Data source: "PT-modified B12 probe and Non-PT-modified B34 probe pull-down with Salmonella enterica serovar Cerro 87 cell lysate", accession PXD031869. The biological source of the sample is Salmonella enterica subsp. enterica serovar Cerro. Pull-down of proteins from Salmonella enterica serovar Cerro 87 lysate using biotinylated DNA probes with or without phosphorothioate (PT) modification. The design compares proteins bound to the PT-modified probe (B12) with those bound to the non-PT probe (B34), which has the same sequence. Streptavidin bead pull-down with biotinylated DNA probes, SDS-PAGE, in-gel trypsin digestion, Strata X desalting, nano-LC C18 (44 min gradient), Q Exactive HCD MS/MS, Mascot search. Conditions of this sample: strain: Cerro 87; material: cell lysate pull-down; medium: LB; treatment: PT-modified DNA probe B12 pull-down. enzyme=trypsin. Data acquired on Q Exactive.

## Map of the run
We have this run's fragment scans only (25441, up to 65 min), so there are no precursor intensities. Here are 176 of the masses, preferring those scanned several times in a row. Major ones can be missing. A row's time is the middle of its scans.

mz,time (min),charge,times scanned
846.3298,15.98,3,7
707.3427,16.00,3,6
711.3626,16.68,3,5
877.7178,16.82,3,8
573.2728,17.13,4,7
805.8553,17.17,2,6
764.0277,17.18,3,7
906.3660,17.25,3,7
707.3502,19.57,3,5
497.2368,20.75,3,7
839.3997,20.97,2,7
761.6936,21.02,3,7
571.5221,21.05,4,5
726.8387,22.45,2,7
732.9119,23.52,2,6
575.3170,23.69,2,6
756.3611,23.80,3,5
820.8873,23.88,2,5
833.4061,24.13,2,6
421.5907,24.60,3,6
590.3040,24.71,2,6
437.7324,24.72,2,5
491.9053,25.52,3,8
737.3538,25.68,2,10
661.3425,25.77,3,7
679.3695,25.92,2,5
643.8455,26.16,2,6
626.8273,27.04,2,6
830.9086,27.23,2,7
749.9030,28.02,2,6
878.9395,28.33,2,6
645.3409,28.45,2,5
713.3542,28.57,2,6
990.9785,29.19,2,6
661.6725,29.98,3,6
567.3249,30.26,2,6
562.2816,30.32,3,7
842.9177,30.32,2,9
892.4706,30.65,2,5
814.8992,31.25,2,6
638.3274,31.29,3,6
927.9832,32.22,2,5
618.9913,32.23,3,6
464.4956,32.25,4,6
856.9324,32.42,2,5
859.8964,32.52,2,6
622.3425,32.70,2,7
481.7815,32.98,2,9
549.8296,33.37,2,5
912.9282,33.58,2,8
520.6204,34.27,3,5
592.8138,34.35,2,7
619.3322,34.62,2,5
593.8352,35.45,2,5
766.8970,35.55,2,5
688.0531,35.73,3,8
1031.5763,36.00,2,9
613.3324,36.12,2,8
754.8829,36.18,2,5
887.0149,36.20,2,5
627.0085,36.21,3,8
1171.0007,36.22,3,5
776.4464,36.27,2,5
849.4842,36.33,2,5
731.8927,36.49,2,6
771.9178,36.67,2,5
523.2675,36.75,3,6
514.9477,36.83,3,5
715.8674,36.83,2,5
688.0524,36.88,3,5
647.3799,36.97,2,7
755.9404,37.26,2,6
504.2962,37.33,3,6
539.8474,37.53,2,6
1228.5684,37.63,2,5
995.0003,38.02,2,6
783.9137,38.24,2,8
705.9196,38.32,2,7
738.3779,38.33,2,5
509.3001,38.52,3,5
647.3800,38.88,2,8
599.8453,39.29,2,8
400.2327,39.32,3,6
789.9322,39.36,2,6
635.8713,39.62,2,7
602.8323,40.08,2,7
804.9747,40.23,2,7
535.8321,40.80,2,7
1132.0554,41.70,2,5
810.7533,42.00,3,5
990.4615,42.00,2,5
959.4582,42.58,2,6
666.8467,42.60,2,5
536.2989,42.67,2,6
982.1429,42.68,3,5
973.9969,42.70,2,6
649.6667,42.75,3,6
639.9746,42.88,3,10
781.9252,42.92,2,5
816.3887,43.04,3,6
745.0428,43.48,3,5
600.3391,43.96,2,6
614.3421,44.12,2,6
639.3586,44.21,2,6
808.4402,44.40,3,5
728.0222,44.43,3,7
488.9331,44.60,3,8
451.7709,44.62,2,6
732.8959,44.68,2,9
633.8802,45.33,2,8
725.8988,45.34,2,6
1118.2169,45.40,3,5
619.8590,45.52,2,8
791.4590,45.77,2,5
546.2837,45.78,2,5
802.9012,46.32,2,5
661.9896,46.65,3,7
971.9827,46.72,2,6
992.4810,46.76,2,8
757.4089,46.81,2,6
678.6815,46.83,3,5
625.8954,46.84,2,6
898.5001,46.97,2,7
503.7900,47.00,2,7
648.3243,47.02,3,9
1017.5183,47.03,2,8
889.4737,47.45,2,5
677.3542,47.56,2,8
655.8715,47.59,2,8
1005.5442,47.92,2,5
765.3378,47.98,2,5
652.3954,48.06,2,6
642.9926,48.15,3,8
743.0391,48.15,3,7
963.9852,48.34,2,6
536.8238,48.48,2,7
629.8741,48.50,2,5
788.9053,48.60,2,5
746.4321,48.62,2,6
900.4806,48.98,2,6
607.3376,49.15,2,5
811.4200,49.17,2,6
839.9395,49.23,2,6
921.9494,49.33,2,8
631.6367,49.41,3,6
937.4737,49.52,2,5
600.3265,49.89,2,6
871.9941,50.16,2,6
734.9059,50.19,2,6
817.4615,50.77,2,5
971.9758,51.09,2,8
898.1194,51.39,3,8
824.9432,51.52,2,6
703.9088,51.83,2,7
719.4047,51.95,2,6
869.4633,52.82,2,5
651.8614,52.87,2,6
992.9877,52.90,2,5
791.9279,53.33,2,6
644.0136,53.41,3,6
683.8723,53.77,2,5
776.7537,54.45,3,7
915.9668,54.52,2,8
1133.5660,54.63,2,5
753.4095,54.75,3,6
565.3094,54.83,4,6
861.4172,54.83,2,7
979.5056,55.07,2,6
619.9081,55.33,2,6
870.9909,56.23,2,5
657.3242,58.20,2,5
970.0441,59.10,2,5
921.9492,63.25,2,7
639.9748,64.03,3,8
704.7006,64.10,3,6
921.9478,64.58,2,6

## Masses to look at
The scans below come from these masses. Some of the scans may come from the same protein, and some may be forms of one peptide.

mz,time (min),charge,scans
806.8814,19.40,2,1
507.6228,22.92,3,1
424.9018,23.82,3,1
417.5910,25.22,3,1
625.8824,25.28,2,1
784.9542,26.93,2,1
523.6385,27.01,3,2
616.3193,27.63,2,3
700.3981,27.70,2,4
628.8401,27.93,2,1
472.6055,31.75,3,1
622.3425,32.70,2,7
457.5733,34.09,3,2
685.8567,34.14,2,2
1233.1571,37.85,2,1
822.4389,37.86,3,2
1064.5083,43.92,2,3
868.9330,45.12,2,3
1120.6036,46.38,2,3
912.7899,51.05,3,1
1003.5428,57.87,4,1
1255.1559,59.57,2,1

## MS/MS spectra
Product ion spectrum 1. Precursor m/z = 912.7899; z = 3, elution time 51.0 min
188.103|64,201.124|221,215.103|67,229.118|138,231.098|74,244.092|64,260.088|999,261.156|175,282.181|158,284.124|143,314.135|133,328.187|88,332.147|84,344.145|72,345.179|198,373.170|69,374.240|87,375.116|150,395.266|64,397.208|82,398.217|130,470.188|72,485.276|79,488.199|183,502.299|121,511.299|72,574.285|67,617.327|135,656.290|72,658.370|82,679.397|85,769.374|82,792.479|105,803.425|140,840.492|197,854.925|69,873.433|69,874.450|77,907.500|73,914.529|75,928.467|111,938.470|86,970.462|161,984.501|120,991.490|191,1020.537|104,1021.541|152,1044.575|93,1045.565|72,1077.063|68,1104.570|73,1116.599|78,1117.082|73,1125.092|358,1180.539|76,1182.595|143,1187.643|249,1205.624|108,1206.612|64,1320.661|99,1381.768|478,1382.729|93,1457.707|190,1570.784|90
Ion assignments:
ion	m/z
y2 +NK	261.156
y3 +I	374.240
y4 +Q	502.299
y5 +D	617.327
y7 +SV	803.425
y9 +GM	991.490
y10 +L	1104.570
y11 +T	1205.624
y12 +D	1320.661
y13 +H	1457.707
y14 +L	1570.784
y17++ +IFH	984.501
y20++ +PAI	1125.092
y21++ +D	1182.595
b3 +SGD	260.088
b4 +I	373.170
b5 +D	488.199
b7 +PA	656.290
b8 +I	769.374
y4-NH3	485.276
b5-H2O	470.188
a4	345.179
int(DI-CO)	201.124
int(VD)	215.103
int(DI)	229.118
int(DQ)	244.092
int(PAI)	282.181
int(DPA)	284.124
int(DID)	344.145
int(PAII)	395.266
int(IDPA)	397.208
int(IFH)	398.217
int(PAIIFH)	679.397
Top candidate: SGDIDPAIIFHLHDTLGMSVDQINK (high)

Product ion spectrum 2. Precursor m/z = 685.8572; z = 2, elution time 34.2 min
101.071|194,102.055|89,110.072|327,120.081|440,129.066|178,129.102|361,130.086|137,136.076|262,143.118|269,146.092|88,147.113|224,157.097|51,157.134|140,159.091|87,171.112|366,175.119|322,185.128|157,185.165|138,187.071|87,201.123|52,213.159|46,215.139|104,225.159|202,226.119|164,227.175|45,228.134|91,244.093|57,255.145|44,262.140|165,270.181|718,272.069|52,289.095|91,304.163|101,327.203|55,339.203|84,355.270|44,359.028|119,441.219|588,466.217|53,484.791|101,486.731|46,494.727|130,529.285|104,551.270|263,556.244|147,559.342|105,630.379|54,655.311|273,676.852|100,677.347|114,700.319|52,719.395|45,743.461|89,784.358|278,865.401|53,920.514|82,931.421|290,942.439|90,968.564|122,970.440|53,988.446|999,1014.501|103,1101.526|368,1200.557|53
Ion assignments:
ion	m/z
y1 +R	175.119
y2 +E	304.163
y3 +H	441.219
y4 +D	556.244
y5 +V	655.311
y6 +E	784.358
y7 +F	931.421
y7++	466.217
y8 +G	988.446
y8++	494.727
y9 +L	1101.526
y9++	551.270
b2 +LG	171.112
b3 +V	270.181
y8-H2O	970.440
a2	143.118
prec-H2O++	676.852
prec-NH3++	677.347
int(GV-CO)	129.102
int(GV)	157.097
int(VL-CO)	185.165
int(VL)	213.159
int(GVLG)	327.203
Imm-E	102.055
Imm-H	110.072
Imm-F	120.081
Top candidate: LGVLGFEVDHER (high)

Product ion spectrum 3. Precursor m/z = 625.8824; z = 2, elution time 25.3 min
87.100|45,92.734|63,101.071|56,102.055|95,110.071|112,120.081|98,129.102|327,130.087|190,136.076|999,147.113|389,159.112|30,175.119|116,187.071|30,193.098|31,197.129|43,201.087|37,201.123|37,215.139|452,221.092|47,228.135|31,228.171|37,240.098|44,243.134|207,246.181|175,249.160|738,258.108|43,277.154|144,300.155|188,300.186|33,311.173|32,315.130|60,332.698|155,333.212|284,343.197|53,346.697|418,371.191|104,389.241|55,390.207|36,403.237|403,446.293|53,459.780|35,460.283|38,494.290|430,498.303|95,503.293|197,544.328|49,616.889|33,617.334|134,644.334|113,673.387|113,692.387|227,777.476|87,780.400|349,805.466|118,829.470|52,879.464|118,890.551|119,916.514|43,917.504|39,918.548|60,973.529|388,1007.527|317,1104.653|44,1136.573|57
Ion assignments:
ion	m/z
y1 +K	147.113
y2 +V	246.181
y3 +S	333.212
y4 +I	446.293
b4	498.303
b6 +GH	692.387
b6++	346.697
b7 +L	805.466
b7++	403.237
b8 +I	918.548
b8++	459.780
b9++ +S	503.293
b10 +V	1104.653
y1-H2O	129.102
y1-NH3	130.087
y2-H2O	228.171
b9-H2O++	494.290
a7	777.476
a8	890.551
Imm-H	110.071
b8++ isotope	460.283
Top candidate: IRIDGHLISVK (high)

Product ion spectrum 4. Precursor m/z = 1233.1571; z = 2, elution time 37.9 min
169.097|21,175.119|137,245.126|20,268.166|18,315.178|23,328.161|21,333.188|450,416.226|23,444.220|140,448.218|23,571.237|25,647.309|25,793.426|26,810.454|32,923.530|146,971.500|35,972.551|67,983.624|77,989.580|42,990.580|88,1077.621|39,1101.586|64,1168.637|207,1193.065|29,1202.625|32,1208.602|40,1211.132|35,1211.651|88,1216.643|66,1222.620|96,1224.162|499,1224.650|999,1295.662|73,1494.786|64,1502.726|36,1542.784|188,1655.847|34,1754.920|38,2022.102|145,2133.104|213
Ion assignments:
ion	m/z
y1 +R	175.119
y3 +AS	333.188
y4 +D	448.218
y6 +AQ	647.309
y9 +LVI	972.551
y10 +E	1101.586
y14	1542.784
y15 +I	1655.847
y16 +V	1754.920
y19 +PAV	2022.102
y22++ +GTR	1168.637
b4	444.220
b8	810.454
b9 +I	923.530
b20	2133.104
y2-NH3	245.126
y3-H2O	315.178
b8-NH3	793.426
a4	416.226
prec-H2O++	1224.162
prec-NH3++	1224.650
int(PA)	169.097
int(PAV)	268.166
int(PTNEE)	571.237
Top candidate: EGTRPAVVIPTNEELVIAQDASR (high)

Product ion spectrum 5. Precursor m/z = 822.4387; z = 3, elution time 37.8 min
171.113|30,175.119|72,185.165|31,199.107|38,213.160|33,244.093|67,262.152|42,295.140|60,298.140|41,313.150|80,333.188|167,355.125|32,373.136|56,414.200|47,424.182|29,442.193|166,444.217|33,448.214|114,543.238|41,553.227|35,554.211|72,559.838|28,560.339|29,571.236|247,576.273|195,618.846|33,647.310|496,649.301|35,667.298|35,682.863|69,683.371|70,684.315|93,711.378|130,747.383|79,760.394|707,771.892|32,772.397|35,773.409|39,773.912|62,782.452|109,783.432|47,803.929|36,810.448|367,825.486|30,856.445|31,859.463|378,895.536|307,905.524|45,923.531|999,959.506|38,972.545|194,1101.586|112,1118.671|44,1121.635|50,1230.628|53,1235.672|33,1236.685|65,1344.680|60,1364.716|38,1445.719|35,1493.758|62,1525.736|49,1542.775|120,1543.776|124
The same neutral mass as scan 4, at another charge and at about the same time. Recurring here: scan 4's b9, y1, y3, y4, y6, y9, y10 and y14.
Ion assignments:
ion	m/z
y1 +R	175.119
y2 +S	262.152
y3 +A	333.188
y4 +D	448.214
y5 +Q	576.273
y6 +A	647.310
y7 +I	760.394
y8 +V	859.463
y9 +L	972.545
y10 +E	1101.586
y11 +E	1230.628
y12 +N	1344.680
y13 +T	1445.719
y14 +P	1542.775
y14++	771.892
b4	444.217
b7 +PAV	711.378
b8 +V	810.448
b9 +I	923.531
b11 +PT	1121.635
b12 +N	1235.672
b13 +E	1364.716
b13++	682.863
b14 +E	1493.758
b14++	747.383
b15++ +L	803.929
y14-NH3	1525.736
b9-H2O	905.524
a8	782.452
a9	895.536
int(AV)	171.113
int(VI-CO)	185.165
int(PT)	199.107
int(VI)	213.160
int(NE)	244.093
int(PTN-H2O)	295.140
int(PTN)	313.150
int(NEE-H2O)	355.125
int(NEE)	373.136
int(PTNE)	442.193
int(PTNEE)	571.236
int(PTNEEL)	684.315
b13++ isotope	683.371
y14++ isotope	772.397
y14 isotope	1543.776
Top candidate: EGTRPAVVIPTNEELVIAQDASR (high)

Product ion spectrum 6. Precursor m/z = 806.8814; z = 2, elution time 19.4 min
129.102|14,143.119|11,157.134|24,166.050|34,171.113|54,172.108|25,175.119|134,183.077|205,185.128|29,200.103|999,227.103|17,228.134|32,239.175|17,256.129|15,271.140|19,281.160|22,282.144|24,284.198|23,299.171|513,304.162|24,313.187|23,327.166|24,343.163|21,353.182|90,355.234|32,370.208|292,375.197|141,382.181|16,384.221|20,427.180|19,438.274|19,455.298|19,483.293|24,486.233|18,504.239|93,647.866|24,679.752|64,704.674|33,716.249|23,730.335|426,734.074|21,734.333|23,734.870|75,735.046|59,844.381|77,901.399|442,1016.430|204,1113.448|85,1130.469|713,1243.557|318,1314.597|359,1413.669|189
Ion assignments:
ion	m/z
y1 +R	175.119
y2 +E	304.162
y3 +A	375.197
y4 +E	504.239
y6 +PE	730.335
y7 +N	844.381
y8 +G	901.399
y9 +D	1016.430
y10 +N	1130.469
y11 +I	1243.557
y12 +A	1314.597
y13 +V	1413.669
b2 +AQ	200.103
b3 +V	299.171
b4 +A	370.208
b5 +I	483.293
y4-H2O	486.233
y10-NH3	1113.448
b2-NH3	183.077
b3-H2O	281.160
b3-NH3	282.144
b4-NH3	353.182
a2	172.108
a5	455.298
int(VA-CO)	143.119
int(AI-CO)	157.134
int(VA)	171.113
int(AI)	185.128
int(PE)	227.103
int(QV)	228.134
int(VAI)	284.198
int(IND)	343.163
int(PEEA)	427.180
Top candidate: AQVAINDGNPEEAER (high)

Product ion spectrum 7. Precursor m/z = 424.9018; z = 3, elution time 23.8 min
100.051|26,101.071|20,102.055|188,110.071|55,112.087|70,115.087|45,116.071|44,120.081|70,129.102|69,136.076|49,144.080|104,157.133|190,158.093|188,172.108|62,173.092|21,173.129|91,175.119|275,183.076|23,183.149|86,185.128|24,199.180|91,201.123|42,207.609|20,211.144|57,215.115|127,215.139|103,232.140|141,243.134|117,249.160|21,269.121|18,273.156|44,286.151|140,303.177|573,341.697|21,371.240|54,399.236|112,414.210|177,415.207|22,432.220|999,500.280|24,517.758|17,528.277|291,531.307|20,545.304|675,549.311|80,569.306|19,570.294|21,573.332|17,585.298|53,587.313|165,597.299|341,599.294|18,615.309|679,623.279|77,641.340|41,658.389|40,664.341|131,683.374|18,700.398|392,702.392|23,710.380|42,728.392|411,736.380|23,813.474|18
Ion assignments:
ion	m/z
y1 +R	175.119
y2 +G	232.140
y3 +A	303.177
y4 +E	432.220
y5 +I	545.304
y5++	273.156
y6 +I	658.389
b2 +RE	286.151
b3 +I	399.236
b4 +E	528.277
b5 +S	615.309
b6 +I	728.392
y1-NH3	158.093
y2-NH3	215.115
y4-H2O	414.210
y4-H2O++	207.609
b2-NH3	269.121
b5-H2O	597.299
b6-H2O	710.380
a3	371.240
a4	500.280
a5	587.313
a6	700.398
int(SI-CO)	173.129
int(SI)	201.123
int(EI-CO)	215.139
int(EI)	243.134
Imm-E	102.055
Imm-R-NH3	112.087
Top candidate: REIESIIEAGR (high)

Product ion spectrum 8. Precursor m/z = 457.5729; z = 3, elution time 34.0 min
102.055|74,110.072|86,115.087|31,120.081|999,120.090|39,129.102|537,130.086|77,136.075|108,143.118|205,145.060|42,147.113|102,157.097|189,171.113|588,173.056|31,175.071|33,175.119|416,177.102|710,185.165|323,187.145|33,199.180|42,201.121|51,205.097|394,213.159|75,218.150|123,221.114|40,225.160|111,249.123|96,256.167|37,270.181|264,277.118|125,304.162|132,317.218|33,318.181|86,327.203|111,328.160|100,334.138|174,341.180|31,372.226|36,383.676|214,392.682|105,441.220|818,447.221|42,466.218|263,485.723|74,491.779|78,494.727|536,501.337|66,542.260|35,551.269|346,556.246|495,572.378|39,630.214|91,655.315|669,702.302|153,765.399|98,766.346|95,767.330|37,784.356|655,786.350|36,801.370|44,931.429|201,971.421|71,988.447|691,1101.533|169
The same neutral mass as scan 2, in a different charge state and at about the same time. Recurring here: that scan's y5, y6, y7, y7++, y8, y8++, y9 and y9++.
Ion assignments:
ion	m/z
y1 +R	175.119
y2 +E	304.162
y3 +H	441.220
y3++	221.114
y4 +D	556.246
y5 +V	655.315
y5++	328.160
y6 +E	784.356
y6++	392.682
y7 +F	931.429
y7++	466.218
y8 +G	988.447
y8++	494.727
y9 +L	1101.533
y9++	551.269
b2 +LG	171.113
b3 +V	270.181
y6-H2O	766.346
y6-NH3	767.330
y6-H2O++	383.676
y8-NH3	971.421
y8-H2O++	485.723
y9-H2O++	542.260
a2	143.118
int(GV-CO)	129.102
int(GV)	157.097
int(GF-CO)	177.102
int(VL-CO)	185.165
int(GF)	205.097
int(VL)	213.159
int(FE-CO)	249.123
int(FE)	277.118
int(LGF)	318.181
int(GVLG)	327.203
int(GFE)	334.138
int(LGFE)	447.221
Imm-E	102.055
Imm-H	110.072
Imm-F	120.081
Top candidate: LGVLGFEVDHER (high)

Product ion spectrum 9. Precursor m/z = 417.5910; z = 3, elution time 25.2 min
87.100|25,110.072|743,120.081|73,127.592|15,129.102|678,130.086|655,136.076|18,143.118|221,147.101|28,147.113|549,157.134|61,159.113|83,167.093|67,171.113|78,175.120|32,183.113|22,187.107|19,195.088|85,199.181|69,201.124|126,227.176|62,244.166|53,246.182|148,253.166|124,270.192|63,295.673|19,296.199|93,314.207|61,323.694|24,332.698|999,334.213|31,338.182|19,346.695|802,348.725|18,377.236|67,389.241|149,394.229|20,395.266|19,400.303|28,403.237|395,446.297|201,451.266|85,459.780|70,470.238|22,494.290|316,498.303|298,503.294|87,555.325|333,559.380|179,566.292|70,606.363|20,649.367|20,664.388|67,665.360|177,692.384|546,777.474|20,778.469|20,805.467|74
Same neutral mass as scan 3, at another charge and at about the same time. Shared peaks include that scan's b6++, b7, b7++, b8++, b9++, y1, y2 and y4.
Ion assignments:
ion	m/z
y1 +K	147.113
y2 +V	246.182
y4 +IS	446.297
y5 +L	559.380
y6++ +H	348.725
y7++ +G	377.236
b2 +IR	270.192
b4 +ID	498.303
b5 +G	555.325
b6 +H	692.384
b6++	346.695
b7 +L	805.467
b7++	403.237
b8++ +I	459.780
b9++ +S	503.294
y1-H2O	129.102
y1-NH3	130.086
b2-NH3	253.166
b6-NH3++	338.182
b7-H2O++	394.229
b8-NH3++	451.266
b9-H2O++	494.290
a6	664.388
a7	777.474
int(SV-CO)	159.113
int(GH-CO)	167.093
int(IS-H2O)	183.113
int(SV)	187.107
int(GH)	195.088
int(LI-CO)	199.181
int(IS)	201.124
int(LI)	227.176
int(LIS-H2O)	296.199
int(LIS)	314.207
Imm-H	110.072
Top candidate: IRIDGHLISVK (high)

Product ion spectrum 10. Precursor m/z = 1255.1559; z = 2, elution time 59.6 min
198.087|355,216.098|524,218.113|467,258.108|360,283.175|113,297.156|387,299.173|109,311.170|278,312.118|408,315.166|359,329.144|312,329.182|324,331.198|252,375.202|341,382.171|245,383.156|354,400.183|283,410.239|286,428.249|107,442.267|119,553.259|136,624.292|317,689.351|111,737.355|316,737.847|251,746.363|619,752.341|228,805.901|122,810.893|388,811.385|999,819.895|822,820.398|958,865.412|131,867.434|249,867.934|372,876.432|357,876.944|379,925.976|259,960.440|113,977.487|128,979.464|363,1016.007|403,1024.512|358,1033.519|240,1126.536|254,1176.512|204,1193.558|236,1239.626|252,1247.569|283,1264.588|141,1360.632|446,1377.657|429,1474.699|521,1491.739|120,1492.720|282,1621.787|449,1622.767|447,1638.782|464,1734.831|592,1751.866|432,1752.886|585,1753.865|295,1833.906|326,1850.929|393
Ion assignments:
ion	m/z
y2 +AQ	218.113
y3 +L	331.198
b2 +QE	258.108
b3 +A	329.144
b4 +A	400.183
b11	977.487
b13 +SE	1193.558
b14 +A	1264.588
b15 +L	1377.657
b15++	689.351
b16 +N	1491.739
b16++	746.363
b17 +F	1638.782
b17++	819.895
b18 +I	1751.866
b18++	876.432
b19 +V	1850.929
b19++	925.976
b21++ +NT	1033.519
b3-NH3	312.118
b4-H2O	382.171
b4-NH3	383.156
b6-NH3	553.259
b7-NH3	624.292
b11-NH3	960.440
b13-NH3	1176.512
b14-NH3	1247.569
b15-NH3	1360.632
b16-NH3	1474.699
b16-H2O++	737.355
b16-NH3++	737.847
b17-NH3	1621.787
b17-H2O++	810.893
b17-NH3++	811.385
b18-NH3	1734.831
b18-H2O++	867.434
b18-NH3++	867.934
b19-NH3	1833.906
b21-H2O++	1024.512
int(NT-H2O)	198.087
int(NT)	216.098
int(VNT-H2O)	297.156
int(ALN)	299.173
int(NTI-H2O)	311.170
int(VNT)	315.166
int(NTI)	329.182
int(LNF)	375.202
int(IVNT)	428.249
int(NTIL)	442.267
b17++ isotope	820.398
Top candidate: QEAALGAGAAHSEALNFIVNTILAQ (high)

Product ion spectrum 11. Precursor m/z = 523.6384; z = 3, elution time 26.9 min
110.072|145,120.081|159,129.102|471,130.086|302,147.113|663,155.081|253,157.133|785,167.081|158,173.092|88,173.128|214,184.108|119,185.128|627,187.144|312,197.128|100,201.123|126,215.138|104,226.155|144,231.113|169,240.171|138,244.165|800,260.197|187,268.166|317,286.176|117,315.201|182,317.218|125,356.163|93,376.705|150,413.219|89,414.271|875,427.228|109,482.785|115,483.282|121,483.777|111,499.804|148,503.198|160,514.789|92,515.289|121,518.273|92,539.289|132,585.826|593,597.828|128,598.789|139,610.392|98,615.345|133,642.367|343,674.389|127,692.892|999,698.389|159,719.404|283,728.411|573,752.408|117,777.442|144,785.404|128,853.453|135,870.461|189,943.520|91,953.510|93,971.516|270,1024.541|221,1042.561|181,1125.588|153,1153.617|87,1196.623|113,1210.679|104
Ion assignments:
ion	m/z
y1 +K	147.113
y2 +L	260.197
y3 +G	317.218
y4 +P	414.271
y9++	499.804
y11++ +GD	585.826
y12++ +L	642.367
y13++ +T	692.892
y14++ +A	728.411
b2 +IA	185.128
b3 +T	286.176
y1-H2O	129.102
y1-NH3	130.086
y11-NH3	1153.617
y14-H2O++	719.404
b3-H2O	268.166
a2	157.133
int(PG)	155.081
int(AT)	173.092
int(VT-CO)	173.128
int(TL-CO)	187.144
int(TL-H2O)	197.128
int(VT)	201.123
int(TL)	215.138
Top candidate: IATLGDRVEVTPGLK (high)

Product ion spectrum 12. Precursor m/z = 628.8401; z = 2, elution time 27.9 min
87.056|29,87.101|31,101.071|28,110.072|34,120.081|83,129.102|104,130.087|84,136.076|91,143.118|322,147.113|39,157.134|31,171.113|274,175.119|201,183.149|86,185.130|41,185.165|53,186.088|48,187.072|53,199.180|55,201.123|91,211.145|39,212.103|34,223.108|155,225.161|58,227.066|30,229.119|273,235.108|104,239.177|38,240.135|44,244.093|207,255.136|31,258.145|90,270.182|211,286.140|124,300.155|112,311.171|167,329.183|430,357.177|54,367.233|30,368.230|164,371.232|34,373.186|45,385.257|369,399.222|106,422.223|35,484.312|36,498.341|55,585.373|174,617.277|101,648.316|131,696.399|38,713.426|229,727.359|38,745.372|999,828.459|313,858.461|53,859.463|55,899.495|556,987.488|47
Ion assignments:
ion	m/z
y1 +K	147.113
y4 +TSS	422.223
y6 +PE	648.316
y7 +P	745.372
y7++	373.186
y8 +L	858.461
y9 +E	987.488
b2 +GL	171.113
b3 +V	270.182
b4 +E	399.222
y1-H2O	129.102
y1-NH3	130.087
y7-H2O	727.359
a2	143.118
y8 isotope	859.463
Top candidate: GLVELPPETSSK (high)

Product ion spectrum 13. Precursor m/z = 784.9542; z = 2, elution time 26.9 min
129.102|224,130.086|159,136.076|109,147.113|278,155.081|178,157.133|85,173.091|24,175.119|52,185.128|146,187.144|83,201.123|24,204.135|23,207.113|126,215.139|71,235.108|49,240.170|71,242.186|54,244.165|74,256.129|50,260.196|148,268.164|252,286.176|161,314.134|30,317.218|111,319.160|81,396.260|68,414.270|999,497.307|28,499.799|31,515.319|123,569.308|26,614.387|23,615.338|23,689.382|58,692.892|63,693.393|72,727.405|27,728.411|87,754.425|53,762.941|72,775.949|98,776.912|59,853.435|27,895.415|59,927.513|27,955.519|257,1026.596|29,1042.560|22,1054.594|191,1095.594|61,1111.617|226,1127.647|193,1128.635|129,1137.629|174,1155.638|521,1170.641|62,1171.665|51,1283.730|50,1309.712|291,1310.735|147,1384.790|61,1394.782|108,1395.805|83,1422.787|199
Same neutral mass as scan 11, at another charge and at about the same time. Shared peaks include scan 11's b3, y1, y2, y3, y4, y9++, y13++ and y14++.
Ion assignments:
ion	m/z
y1 +K	147.113
y2 +L	260.196
y3 +G	317.218
y4 +P	414.270
y5 +T	515.319
y6 +V	614.387
y9++ +RVE	499.799
y11 +GD	1170.641
y12 +L	1283.730
y13 +T	1384.790
y13++	692.892
y14++ +A	728.411
b2 +IA	185.128
b3 +T	286.176
b7	727.405
b9 +VE	955.519
b10 +V	1054.594
b11 +T	1155.638
b13 +PG	1309.712
b14 +L	1422.787
y1-H2O	129.102
y1-NH3	130.086
y2-H2O	242.186
y4-H2O	396.260
y5-H2O	497.307
b3-H2O	268.164
b11-H2O	1137.629
a2	157.133
a10	1026.596
a11	1127.647
prec-H2O++	775.949
int(PG)	155.081
int(AT)	173.091
int(TL-CO)	187.144
int(VT)	201.123
int(TL)	215.139
int(TPG)	256.129
y13++ isotope	693.393
Top candidate: IATLGDRVEVTPGLK (high)

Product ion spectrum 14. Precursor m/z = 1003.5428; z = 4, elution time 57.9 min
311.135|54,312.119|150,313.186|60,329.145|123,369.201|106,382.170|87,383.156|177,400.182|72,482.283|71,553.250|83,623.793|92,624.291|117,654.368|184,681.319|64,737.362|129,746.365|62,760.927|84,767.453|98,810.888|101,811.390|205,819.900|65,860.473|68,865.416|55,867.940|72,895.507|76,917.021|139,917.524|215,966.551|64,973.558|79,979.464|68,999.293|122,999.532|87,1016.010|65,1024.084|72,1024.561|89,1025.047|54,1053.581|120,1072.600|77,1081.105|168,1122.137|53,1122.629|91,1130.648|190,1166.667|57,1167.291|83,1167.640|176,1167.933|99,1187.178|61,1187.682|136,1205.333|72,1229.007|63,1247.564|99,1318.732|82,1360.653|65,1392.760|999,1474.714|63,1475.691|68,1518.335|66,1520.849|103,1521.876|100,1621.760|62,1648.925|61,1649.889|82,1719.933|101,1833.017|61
Compared with scan 10, this peptide measures about 1501.84 Da heavier. Shared peaks include that scan's b3, b4, b16++ and b17++. Moved by the same mass: scan 10's y2 to 1719.933 (y16 here), y3 to 1833.017 (y17 here).
Ion assignments:
ion	m/z
y3 +GHR	369.201
y4 +I	482.283
y6 +TA	654.368
y7 +L	767.453
y8 +Q	895.507
y9 +A	966.551
y10 +S	1053.581
y11 +L	1166.667
y13 +PE	1392.760
y14 +K	1520.849
y14++	760.927
y15 +Q	1648.925
y16 +A	1719.933
y16++	860.473
y17 +L	1833.017
y17++	917.021
y18++ +I	973.558
y19++ +T	1024.084
y20++ +N	1081.105
y21++ +V	1130.648
y22++ +I	1187.178
b3 +QEA	329.145
b4 +A	400.182
b16++	746.365
b17++ +F	819.900
y20-NH3++	1072.600
y21-NH3++	1122.137
b3-H2O	311.135
b3-NH3	312.119
b4-H2O	382.170
b4-NH3	383.156
b7-NH3	624.291
b8-NH3	681.319
b14-NH3	1247.564
b14-H2O++	623.793
b15-NH3	1360.653
b16-NH3	1474.714
b16-H2O++	737.362
b17-NH3	1621.760
b17-H2O++	810.888
b17-NH3++	811.390
b18-NH3++	867.940
prec-NH3++++	999.293
int(LAQ)	313.186
y17++ isotope	917.524
y21-NH3++ isotope	1122.629
y22++ isotope	1187.682
Top candidate: QEAALGAGAAHSEALNFIVNTILAQKPELSAQLTAIGHR (high)

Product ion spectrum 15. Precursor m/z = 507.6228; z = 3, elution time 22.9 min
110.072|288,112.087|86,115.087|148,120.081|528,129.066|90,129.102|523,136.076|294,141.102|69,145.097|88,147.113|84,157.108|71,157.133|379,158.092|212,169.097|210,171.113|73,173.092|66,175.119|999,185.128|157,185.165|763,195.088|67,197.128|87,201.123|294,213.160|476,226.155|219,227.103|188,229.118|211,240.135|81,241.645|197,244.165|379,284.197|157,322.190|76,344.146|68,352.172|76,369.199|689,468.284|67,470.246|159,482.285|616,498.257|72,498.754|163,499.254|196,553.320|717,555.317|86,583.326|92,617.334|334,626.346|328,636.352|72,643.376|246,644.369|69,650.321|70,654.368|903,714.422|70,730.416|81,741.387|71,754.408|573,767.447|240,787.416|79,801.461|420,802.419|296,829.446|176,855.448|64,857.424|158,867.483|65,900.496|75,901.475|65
Against scan 14, the neutral mass is about 2490.30 Da lighter. Shared peaks include scan 14's y3, y4, y6 and y7.
Ion assignments:
ion	m/z
y1 +R	175.119
y3 +GH	369.199
y4 +I	482.285
y4++	241.645
y5 +A	553.320
y6 +T	654.368
y7 +L	767.447
b2 +KP	226.155
b4 +EL	468.284
b5 +S	555.317
b6 +A	626.346
b7 +Q	754.408
y1-H2O	157.108
y1-NH3	158.092
y3-NH3	352.172
y6-H2O	636.352
b3-H2O++	169.097
int(TA-CO)	145.097
int(AI-CO)	157.133
int(IG)	171.113
int(TA)	173.092
int(AI)	185.128
int(GH)	195.088
int(LS)	201.123
int(PE)	227.103
int(PELSA)	498.257
Imm-H	110.072
Imm-R-NH3	112.087
Top candidate: KPELSAQLTAIGHR (high)

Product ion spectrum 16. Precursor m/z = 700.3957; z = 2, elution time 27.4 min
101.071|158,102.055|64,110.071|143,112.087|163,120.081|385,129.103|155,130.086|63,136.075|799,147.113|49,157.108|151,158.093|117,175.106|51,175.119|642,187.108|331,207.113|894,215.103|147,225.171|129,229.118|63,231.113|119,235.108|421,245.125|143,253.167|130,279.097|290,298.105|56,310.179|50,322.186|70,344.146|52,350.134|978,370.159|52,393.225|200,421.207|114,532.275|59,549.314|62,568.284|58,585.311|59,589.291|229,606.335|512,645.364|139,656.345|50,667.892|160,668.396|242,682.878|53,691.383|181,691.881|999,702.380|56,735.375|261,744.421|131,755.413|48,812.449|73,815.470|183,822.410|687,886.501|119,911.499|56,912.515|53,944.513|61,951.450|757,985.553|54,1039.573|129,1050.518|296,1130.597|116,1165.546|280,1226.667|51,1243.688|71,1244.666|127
Ion assignments:
ion	m/z
y1 +R	175.119
y6	645.364
y8 +AV	815.470
y9 +E	944.513
y10 +W	1130.597
y11 +L	1243.688
b4	585.311
b5 +A	656.345
b6 +V	755.413
b7 +G	812.449
b8 +V	911.499
b9 +Q	1039.573
y1-H2O	157.108
y1-NH3	158.093
y2-NH3	245.125
y11-NH3	1226.667
b2-NH3	253.167
b4-NH3	568.284
prec-H2O++	691.383
prec-NH3++	691.881
Imm-Q	101.071
Imm-E	102.055
Imm-R-NH3	112.087
Top candidate: RLWEAVGVQVSR (high)
Further peaks fit a co-eluting peptide: AYDVESEGGVAFR/2 at m/z 700.33, with b2 235.108, y2 322.186, b3 350.134, y3 393.225, y5 549.314, y6 606.335, y7 735.375, y8 822.410, y9 951.450, y10 1050.518, y11 1165.546

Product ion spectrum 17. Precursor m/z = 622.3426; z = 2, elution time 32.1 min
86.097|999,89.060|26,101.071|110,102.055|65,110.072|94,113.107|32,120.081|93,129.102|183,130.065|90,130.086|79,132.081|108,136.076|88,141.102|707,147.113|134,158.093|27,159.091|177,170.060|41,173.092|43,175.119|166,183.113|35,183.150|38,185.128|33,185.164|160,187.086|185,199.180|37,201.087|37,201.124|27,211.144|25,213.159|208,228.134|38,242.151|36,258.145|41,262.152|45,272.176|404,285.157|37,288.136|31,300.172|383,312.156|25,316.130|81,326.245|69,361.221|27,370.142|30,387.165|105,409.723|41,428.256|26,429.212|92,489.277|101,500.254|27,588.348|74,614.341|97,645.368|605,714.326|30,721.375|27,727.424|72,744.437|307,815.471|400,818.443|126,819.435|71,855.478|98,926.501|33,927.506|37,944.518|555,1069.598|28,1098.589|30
Compared with scan 16, this peptide measures about 156.11 Da lighter. Shared peaks include scan 16's y1, y6, y8 and y9. Shifted by that mass: scan 16's b4 to 429.212 (b3 here).
Ion assignments:
ion	m/z
y1 +R	175.119
y2 +S	262.152
y3 +V	361.221
y4 +Q	489.277
y5 +V	588.348
y6 +G	645.368
y7 +V	744.437
y8 +A	815.471
y9 +E	944.518
b2 +LW	300.172
b3 +E	429.212
b4 +A	500.254
y1-NH3	158.093
y9-H2O	926.501
y9-NH3	927.506
a2	272.176
int(EA-CO)	173.092
int(EA)	201.087
int(VQ)	228.134
int(GVQ)	285.157
int(WE-CO)	288.136
int(WE)	316.130
int(WEA)	387.165
Imm-L/I	86.097
Imm-Q	101.071
Imm-E	102.055
Imm-W	159.091
Top candidate: LWEAVGVQVSR (high)

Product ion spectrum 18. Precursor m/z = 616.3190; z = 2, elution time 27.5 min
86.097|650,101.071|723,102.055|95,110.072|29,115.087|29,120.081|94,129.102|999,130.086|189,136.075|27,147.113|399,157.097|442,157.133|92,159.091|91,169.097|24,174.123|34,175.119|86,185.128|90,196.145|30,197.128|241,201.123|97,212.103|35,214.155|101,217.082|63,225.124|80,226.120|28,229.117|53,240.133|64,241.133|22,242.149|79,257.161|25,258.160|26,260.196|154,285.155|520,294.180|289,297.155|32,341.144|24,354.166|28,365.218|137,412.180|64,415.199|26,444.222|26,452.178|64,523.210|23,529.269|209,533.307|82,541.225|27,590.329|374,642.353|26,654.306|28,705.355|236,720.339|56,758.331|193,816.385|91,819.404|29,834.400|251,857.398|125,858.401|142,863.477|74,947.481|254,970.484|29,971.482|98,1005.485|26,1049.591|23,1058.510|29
Ion assignments:
ion	m/z
y1 +K	147.113
y2 +F	294.180
y3 +A	365.218
y5 +PA	533.307
y6 +G	590.329
y7 +D	705.355
y8 +E	834.400
y9 +L	947.481
b2 +GV	157.097
b3 +Q	285.155
y1-NH3	130.086
y8-H2O	816.385
y10-NH3	1058.510
y10-H2O++	529.269
a2	129.102
a3	257.161
int(PA)	169.097
int(QL-CO)	214.155
int(GPA)	226.120
int(PAA)	240.133
int(QL)	242.149
int(GPAA)	297.155
int(DGPA)	341.144
Imm-L/I	86.097
Imm-Q	101.071
Imm-E	102.055
Imm-F	120.081
Top candidate: GVQLEDGPAAFK (high)
Further peaks fit a co-eluting peptide: VEWVEVDTEK/2 at m/z 617.31, with b2 229.117, b3 415.199, y6 720.339, y7 819.404, b7 857.398, y8 1005.485

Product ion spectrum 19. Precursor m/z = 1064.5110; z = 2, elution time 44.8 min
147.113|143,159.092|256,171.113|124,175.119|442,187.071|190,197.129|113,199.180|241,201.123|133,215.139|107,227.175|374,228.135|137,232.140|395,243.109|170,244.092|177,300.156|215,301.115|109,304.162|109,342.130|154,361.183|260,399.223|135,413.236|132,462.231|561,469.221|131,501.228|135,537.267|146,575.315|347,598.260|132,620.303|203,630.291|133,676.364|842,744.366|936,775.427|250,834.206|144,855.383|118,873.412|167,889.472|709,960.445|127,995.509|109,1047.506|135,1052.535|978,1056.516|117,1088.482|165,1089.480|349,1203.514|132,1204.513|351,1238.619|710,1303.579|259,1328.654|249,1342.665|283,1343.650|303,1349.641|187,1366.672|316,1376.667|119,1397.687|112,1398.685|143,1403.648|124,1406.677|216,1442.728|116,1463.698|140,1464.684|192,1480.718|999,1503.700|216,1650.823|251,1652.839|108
Ion assignments:
ion	m/z
y1 +R	175.119
y2 +G	232.140
y3 +E	361.183
y4 +T	462.231
y5 +L	575.315
y6 +T	676.364
y7 +V	775.427
y8 +N	889.472
y9 +Y	1052.535
y10 +W	1238.619
y11 +Q	1366.672
y12 +N	1480.718
y14 +GI	1650.823
y11-NH3	1349.641
y12-NH3	1463.698
b7-H2O	630.291
int(GI)	171.113
int(GE)	187.071
int(TL-H2O)	197.129
int(VT)	201.123
int(TL)	215.139
int(IN)	228.135
int(NQ)	243.109
int(GGE)	244.092
int(EGI)	300.156
int(GGEG)	301.115
Imm-W	159.092
Top candidate: FSGGEGINQWYNVTLTEGR (high)

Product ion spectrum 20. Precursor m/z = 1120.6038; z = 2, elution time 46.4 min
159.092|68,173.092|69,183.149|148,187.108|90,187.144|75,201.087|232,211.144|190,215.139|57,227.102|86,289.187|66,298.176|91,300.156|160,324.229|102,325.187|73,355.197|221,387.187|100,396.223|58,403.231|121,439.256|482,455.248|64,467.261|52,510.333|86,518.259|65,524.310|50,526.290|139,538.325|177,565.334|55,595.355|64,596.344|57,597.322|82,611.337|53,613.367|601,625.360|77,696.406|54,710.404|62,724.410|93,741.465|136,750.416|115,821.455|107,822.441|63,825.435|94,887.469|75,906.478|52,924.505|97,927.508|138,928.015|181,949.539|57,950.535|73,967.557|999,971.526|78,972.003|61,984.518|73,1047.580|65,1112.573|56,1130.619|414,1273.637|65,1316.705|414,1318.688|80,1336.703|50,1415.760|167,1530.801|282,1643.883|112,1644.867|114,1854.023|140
Ion assignments: nothing assigned
Top candidate: no confident match

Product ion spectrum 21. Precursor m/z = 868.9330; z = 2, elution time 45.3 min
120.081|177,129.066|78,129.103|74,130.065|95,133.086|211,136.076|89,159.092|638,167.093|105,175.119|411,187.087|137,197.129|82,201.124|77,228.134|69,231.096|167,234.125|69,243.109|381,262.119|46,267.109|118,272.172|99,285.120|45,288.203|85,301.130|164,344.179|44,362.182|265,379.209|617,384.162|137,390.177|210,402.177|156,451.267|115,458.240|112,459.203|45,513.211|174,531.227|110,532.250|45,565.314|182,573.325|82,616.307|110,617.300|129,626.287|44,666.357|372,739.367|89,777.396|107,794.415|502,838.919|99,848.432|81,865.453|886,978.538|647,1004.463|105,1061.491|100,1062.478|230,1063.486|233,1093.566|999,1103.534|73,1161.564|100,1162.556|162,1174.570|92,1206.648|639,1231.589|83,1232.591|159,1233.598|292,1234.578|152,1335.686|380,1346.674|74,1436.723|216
Ion assignments:
ion	m/z
y1 +R	175.119
y2 +L	288.203
y3 +Y	451.267
y4 +N	565.314
y5 +T	666.357
y6 +Q	794.415
y7 +A	865.453
y8 +L	978.538
y9 +D	1093.566
y10 +L	1206.648
y11 +E	1335.686
b3 +GGW	301.130
b4 +T	402.177
y6-NH3	777.396
y7-NH3	848.432
b5-H2O	513.211
int(TE)	231.096
Imm-Y	136.076
Imm-W	159.092
Top candidate: GGWTELDLAQTNYLR (high)

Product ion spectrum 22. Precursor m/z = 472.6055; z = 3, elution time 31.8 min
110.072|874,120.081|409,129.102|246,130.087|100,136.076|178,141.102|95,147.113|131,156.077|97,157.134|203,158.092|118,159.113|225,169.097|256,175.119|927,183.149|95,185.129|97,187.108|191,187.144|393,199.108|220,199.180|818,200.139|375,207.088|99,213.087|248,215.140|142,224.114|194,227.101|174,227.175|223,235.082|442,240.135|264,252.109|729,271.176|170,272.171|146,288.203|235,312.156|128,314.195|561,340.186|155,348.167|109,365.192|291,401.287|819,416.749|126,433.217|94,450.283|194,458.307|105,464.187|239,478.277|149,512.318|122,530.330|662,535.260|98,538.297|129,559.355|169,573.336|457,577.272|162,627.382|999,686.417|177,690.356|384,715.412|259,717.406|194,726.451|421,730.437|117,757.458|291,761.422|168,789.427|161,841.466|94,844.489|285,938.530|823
Ion assignments:
ion	m/z
y1 +R	175.119
y2 +I	288.203
y3 +L	401.287
y4 +E	530.330
y5 +P	627.382
y5++	314.195
y6 +V	726.451
y8 +PD	938.530
y9++ +H	538.297
b2 +LL	227.175
b4 +NH	478.277
b6 +PD	690.356
b7 +V	789.427
y1-NH3	158.092
y2-NH3	271.176
y4-H2O	512.318
a2	199.180
a4	450.283
int(PE-CO)	199.108
int(PD)	213.087
int(NH-CO)	224.114
int(PE)	227.101
int(NH)	252.109
int(PDV)	312.156
int(PEL)	340.186
int(LNH)	365.192
int(NHPD)	464.187
Imm-H	110.072
Top candidate: LLNHPDVPELIR (high)

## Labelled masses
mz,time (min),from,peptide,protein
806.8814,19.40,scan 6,AQVAINDGNPEEAER,malT
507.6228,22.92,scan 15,KPELSAQLTAIGHR,ackA
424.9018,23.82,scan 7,REIESIIEAGR,rluB
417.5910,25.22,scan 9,IRIDGHLISVK,rluB
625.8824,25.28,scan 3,IRIDGHLISVK,rluB
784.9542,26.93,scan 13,IATLGDRVEVTPGLK,rluB
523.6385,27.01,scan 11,IATLGDRVEVTPGLK,rluB
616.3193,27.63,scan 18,GVQLEDGPAAFK,rluB
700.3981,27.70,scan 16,RLWEAVGVQVSR,rluB
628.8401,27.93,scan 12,GLVELPPETSSK,rluB
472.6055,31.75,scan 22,LLNHPDVPELIR,malT
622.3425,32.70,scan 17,LWEAVGVQVSR,rluB
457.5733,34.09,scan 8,LGVLGFEVDHER,ackA
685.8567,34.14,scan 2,LGVLGFEVDHER,ackA
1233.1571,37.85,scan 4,EGTRPAVVIPTNEELVIAQDASR,ackA
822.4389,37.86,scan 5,EGTRPAVVIPTNEELVIAQDASR,ackA
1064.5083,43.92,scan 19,FSGGEGINQWYNVTLTEGR,rluB
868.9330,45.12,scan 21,GGWTELDLAQTNYLR,rluB
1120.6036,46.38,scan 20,not assigned,-
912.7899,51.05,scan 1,SGDIDPAIIFHLHDTLGMSVDQINK,ackA
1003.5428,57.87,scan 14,QEAALGAGAAHSEALNFIVNTILAQKPELSAQLTAIGHR,ackA
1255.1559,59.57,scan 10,QEAALGAGAAHSEALNFIVNTILAQ,ackA

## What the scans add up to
- Scans 1, 2, 4, 5, 8, 10, 14 and 15: 6 peptides of Acetate kinase AckA (ackA, P63411). These scans cover residues 53-91, 244-268, 349-360 and 375-397 of its 400 residues.
- Scans 3, 7, 9, 11, 12, 13, 16, 17, 18, 19 and 21: 9 peptides of Ribosomal large subunit pseudouridine synthase B (rluB, Q8ZP51). These scans cover residues 18-28, 35-60, 159-170, 174-192, 198-209 and 227-253 of its 291 residues.
- Scans 6 and 22: 2 peptides of HTH-type transcriptional regulator MalT (malT, Q8ZLI3). These scans cover residues 456-470 and 821-832 of its 901 residues.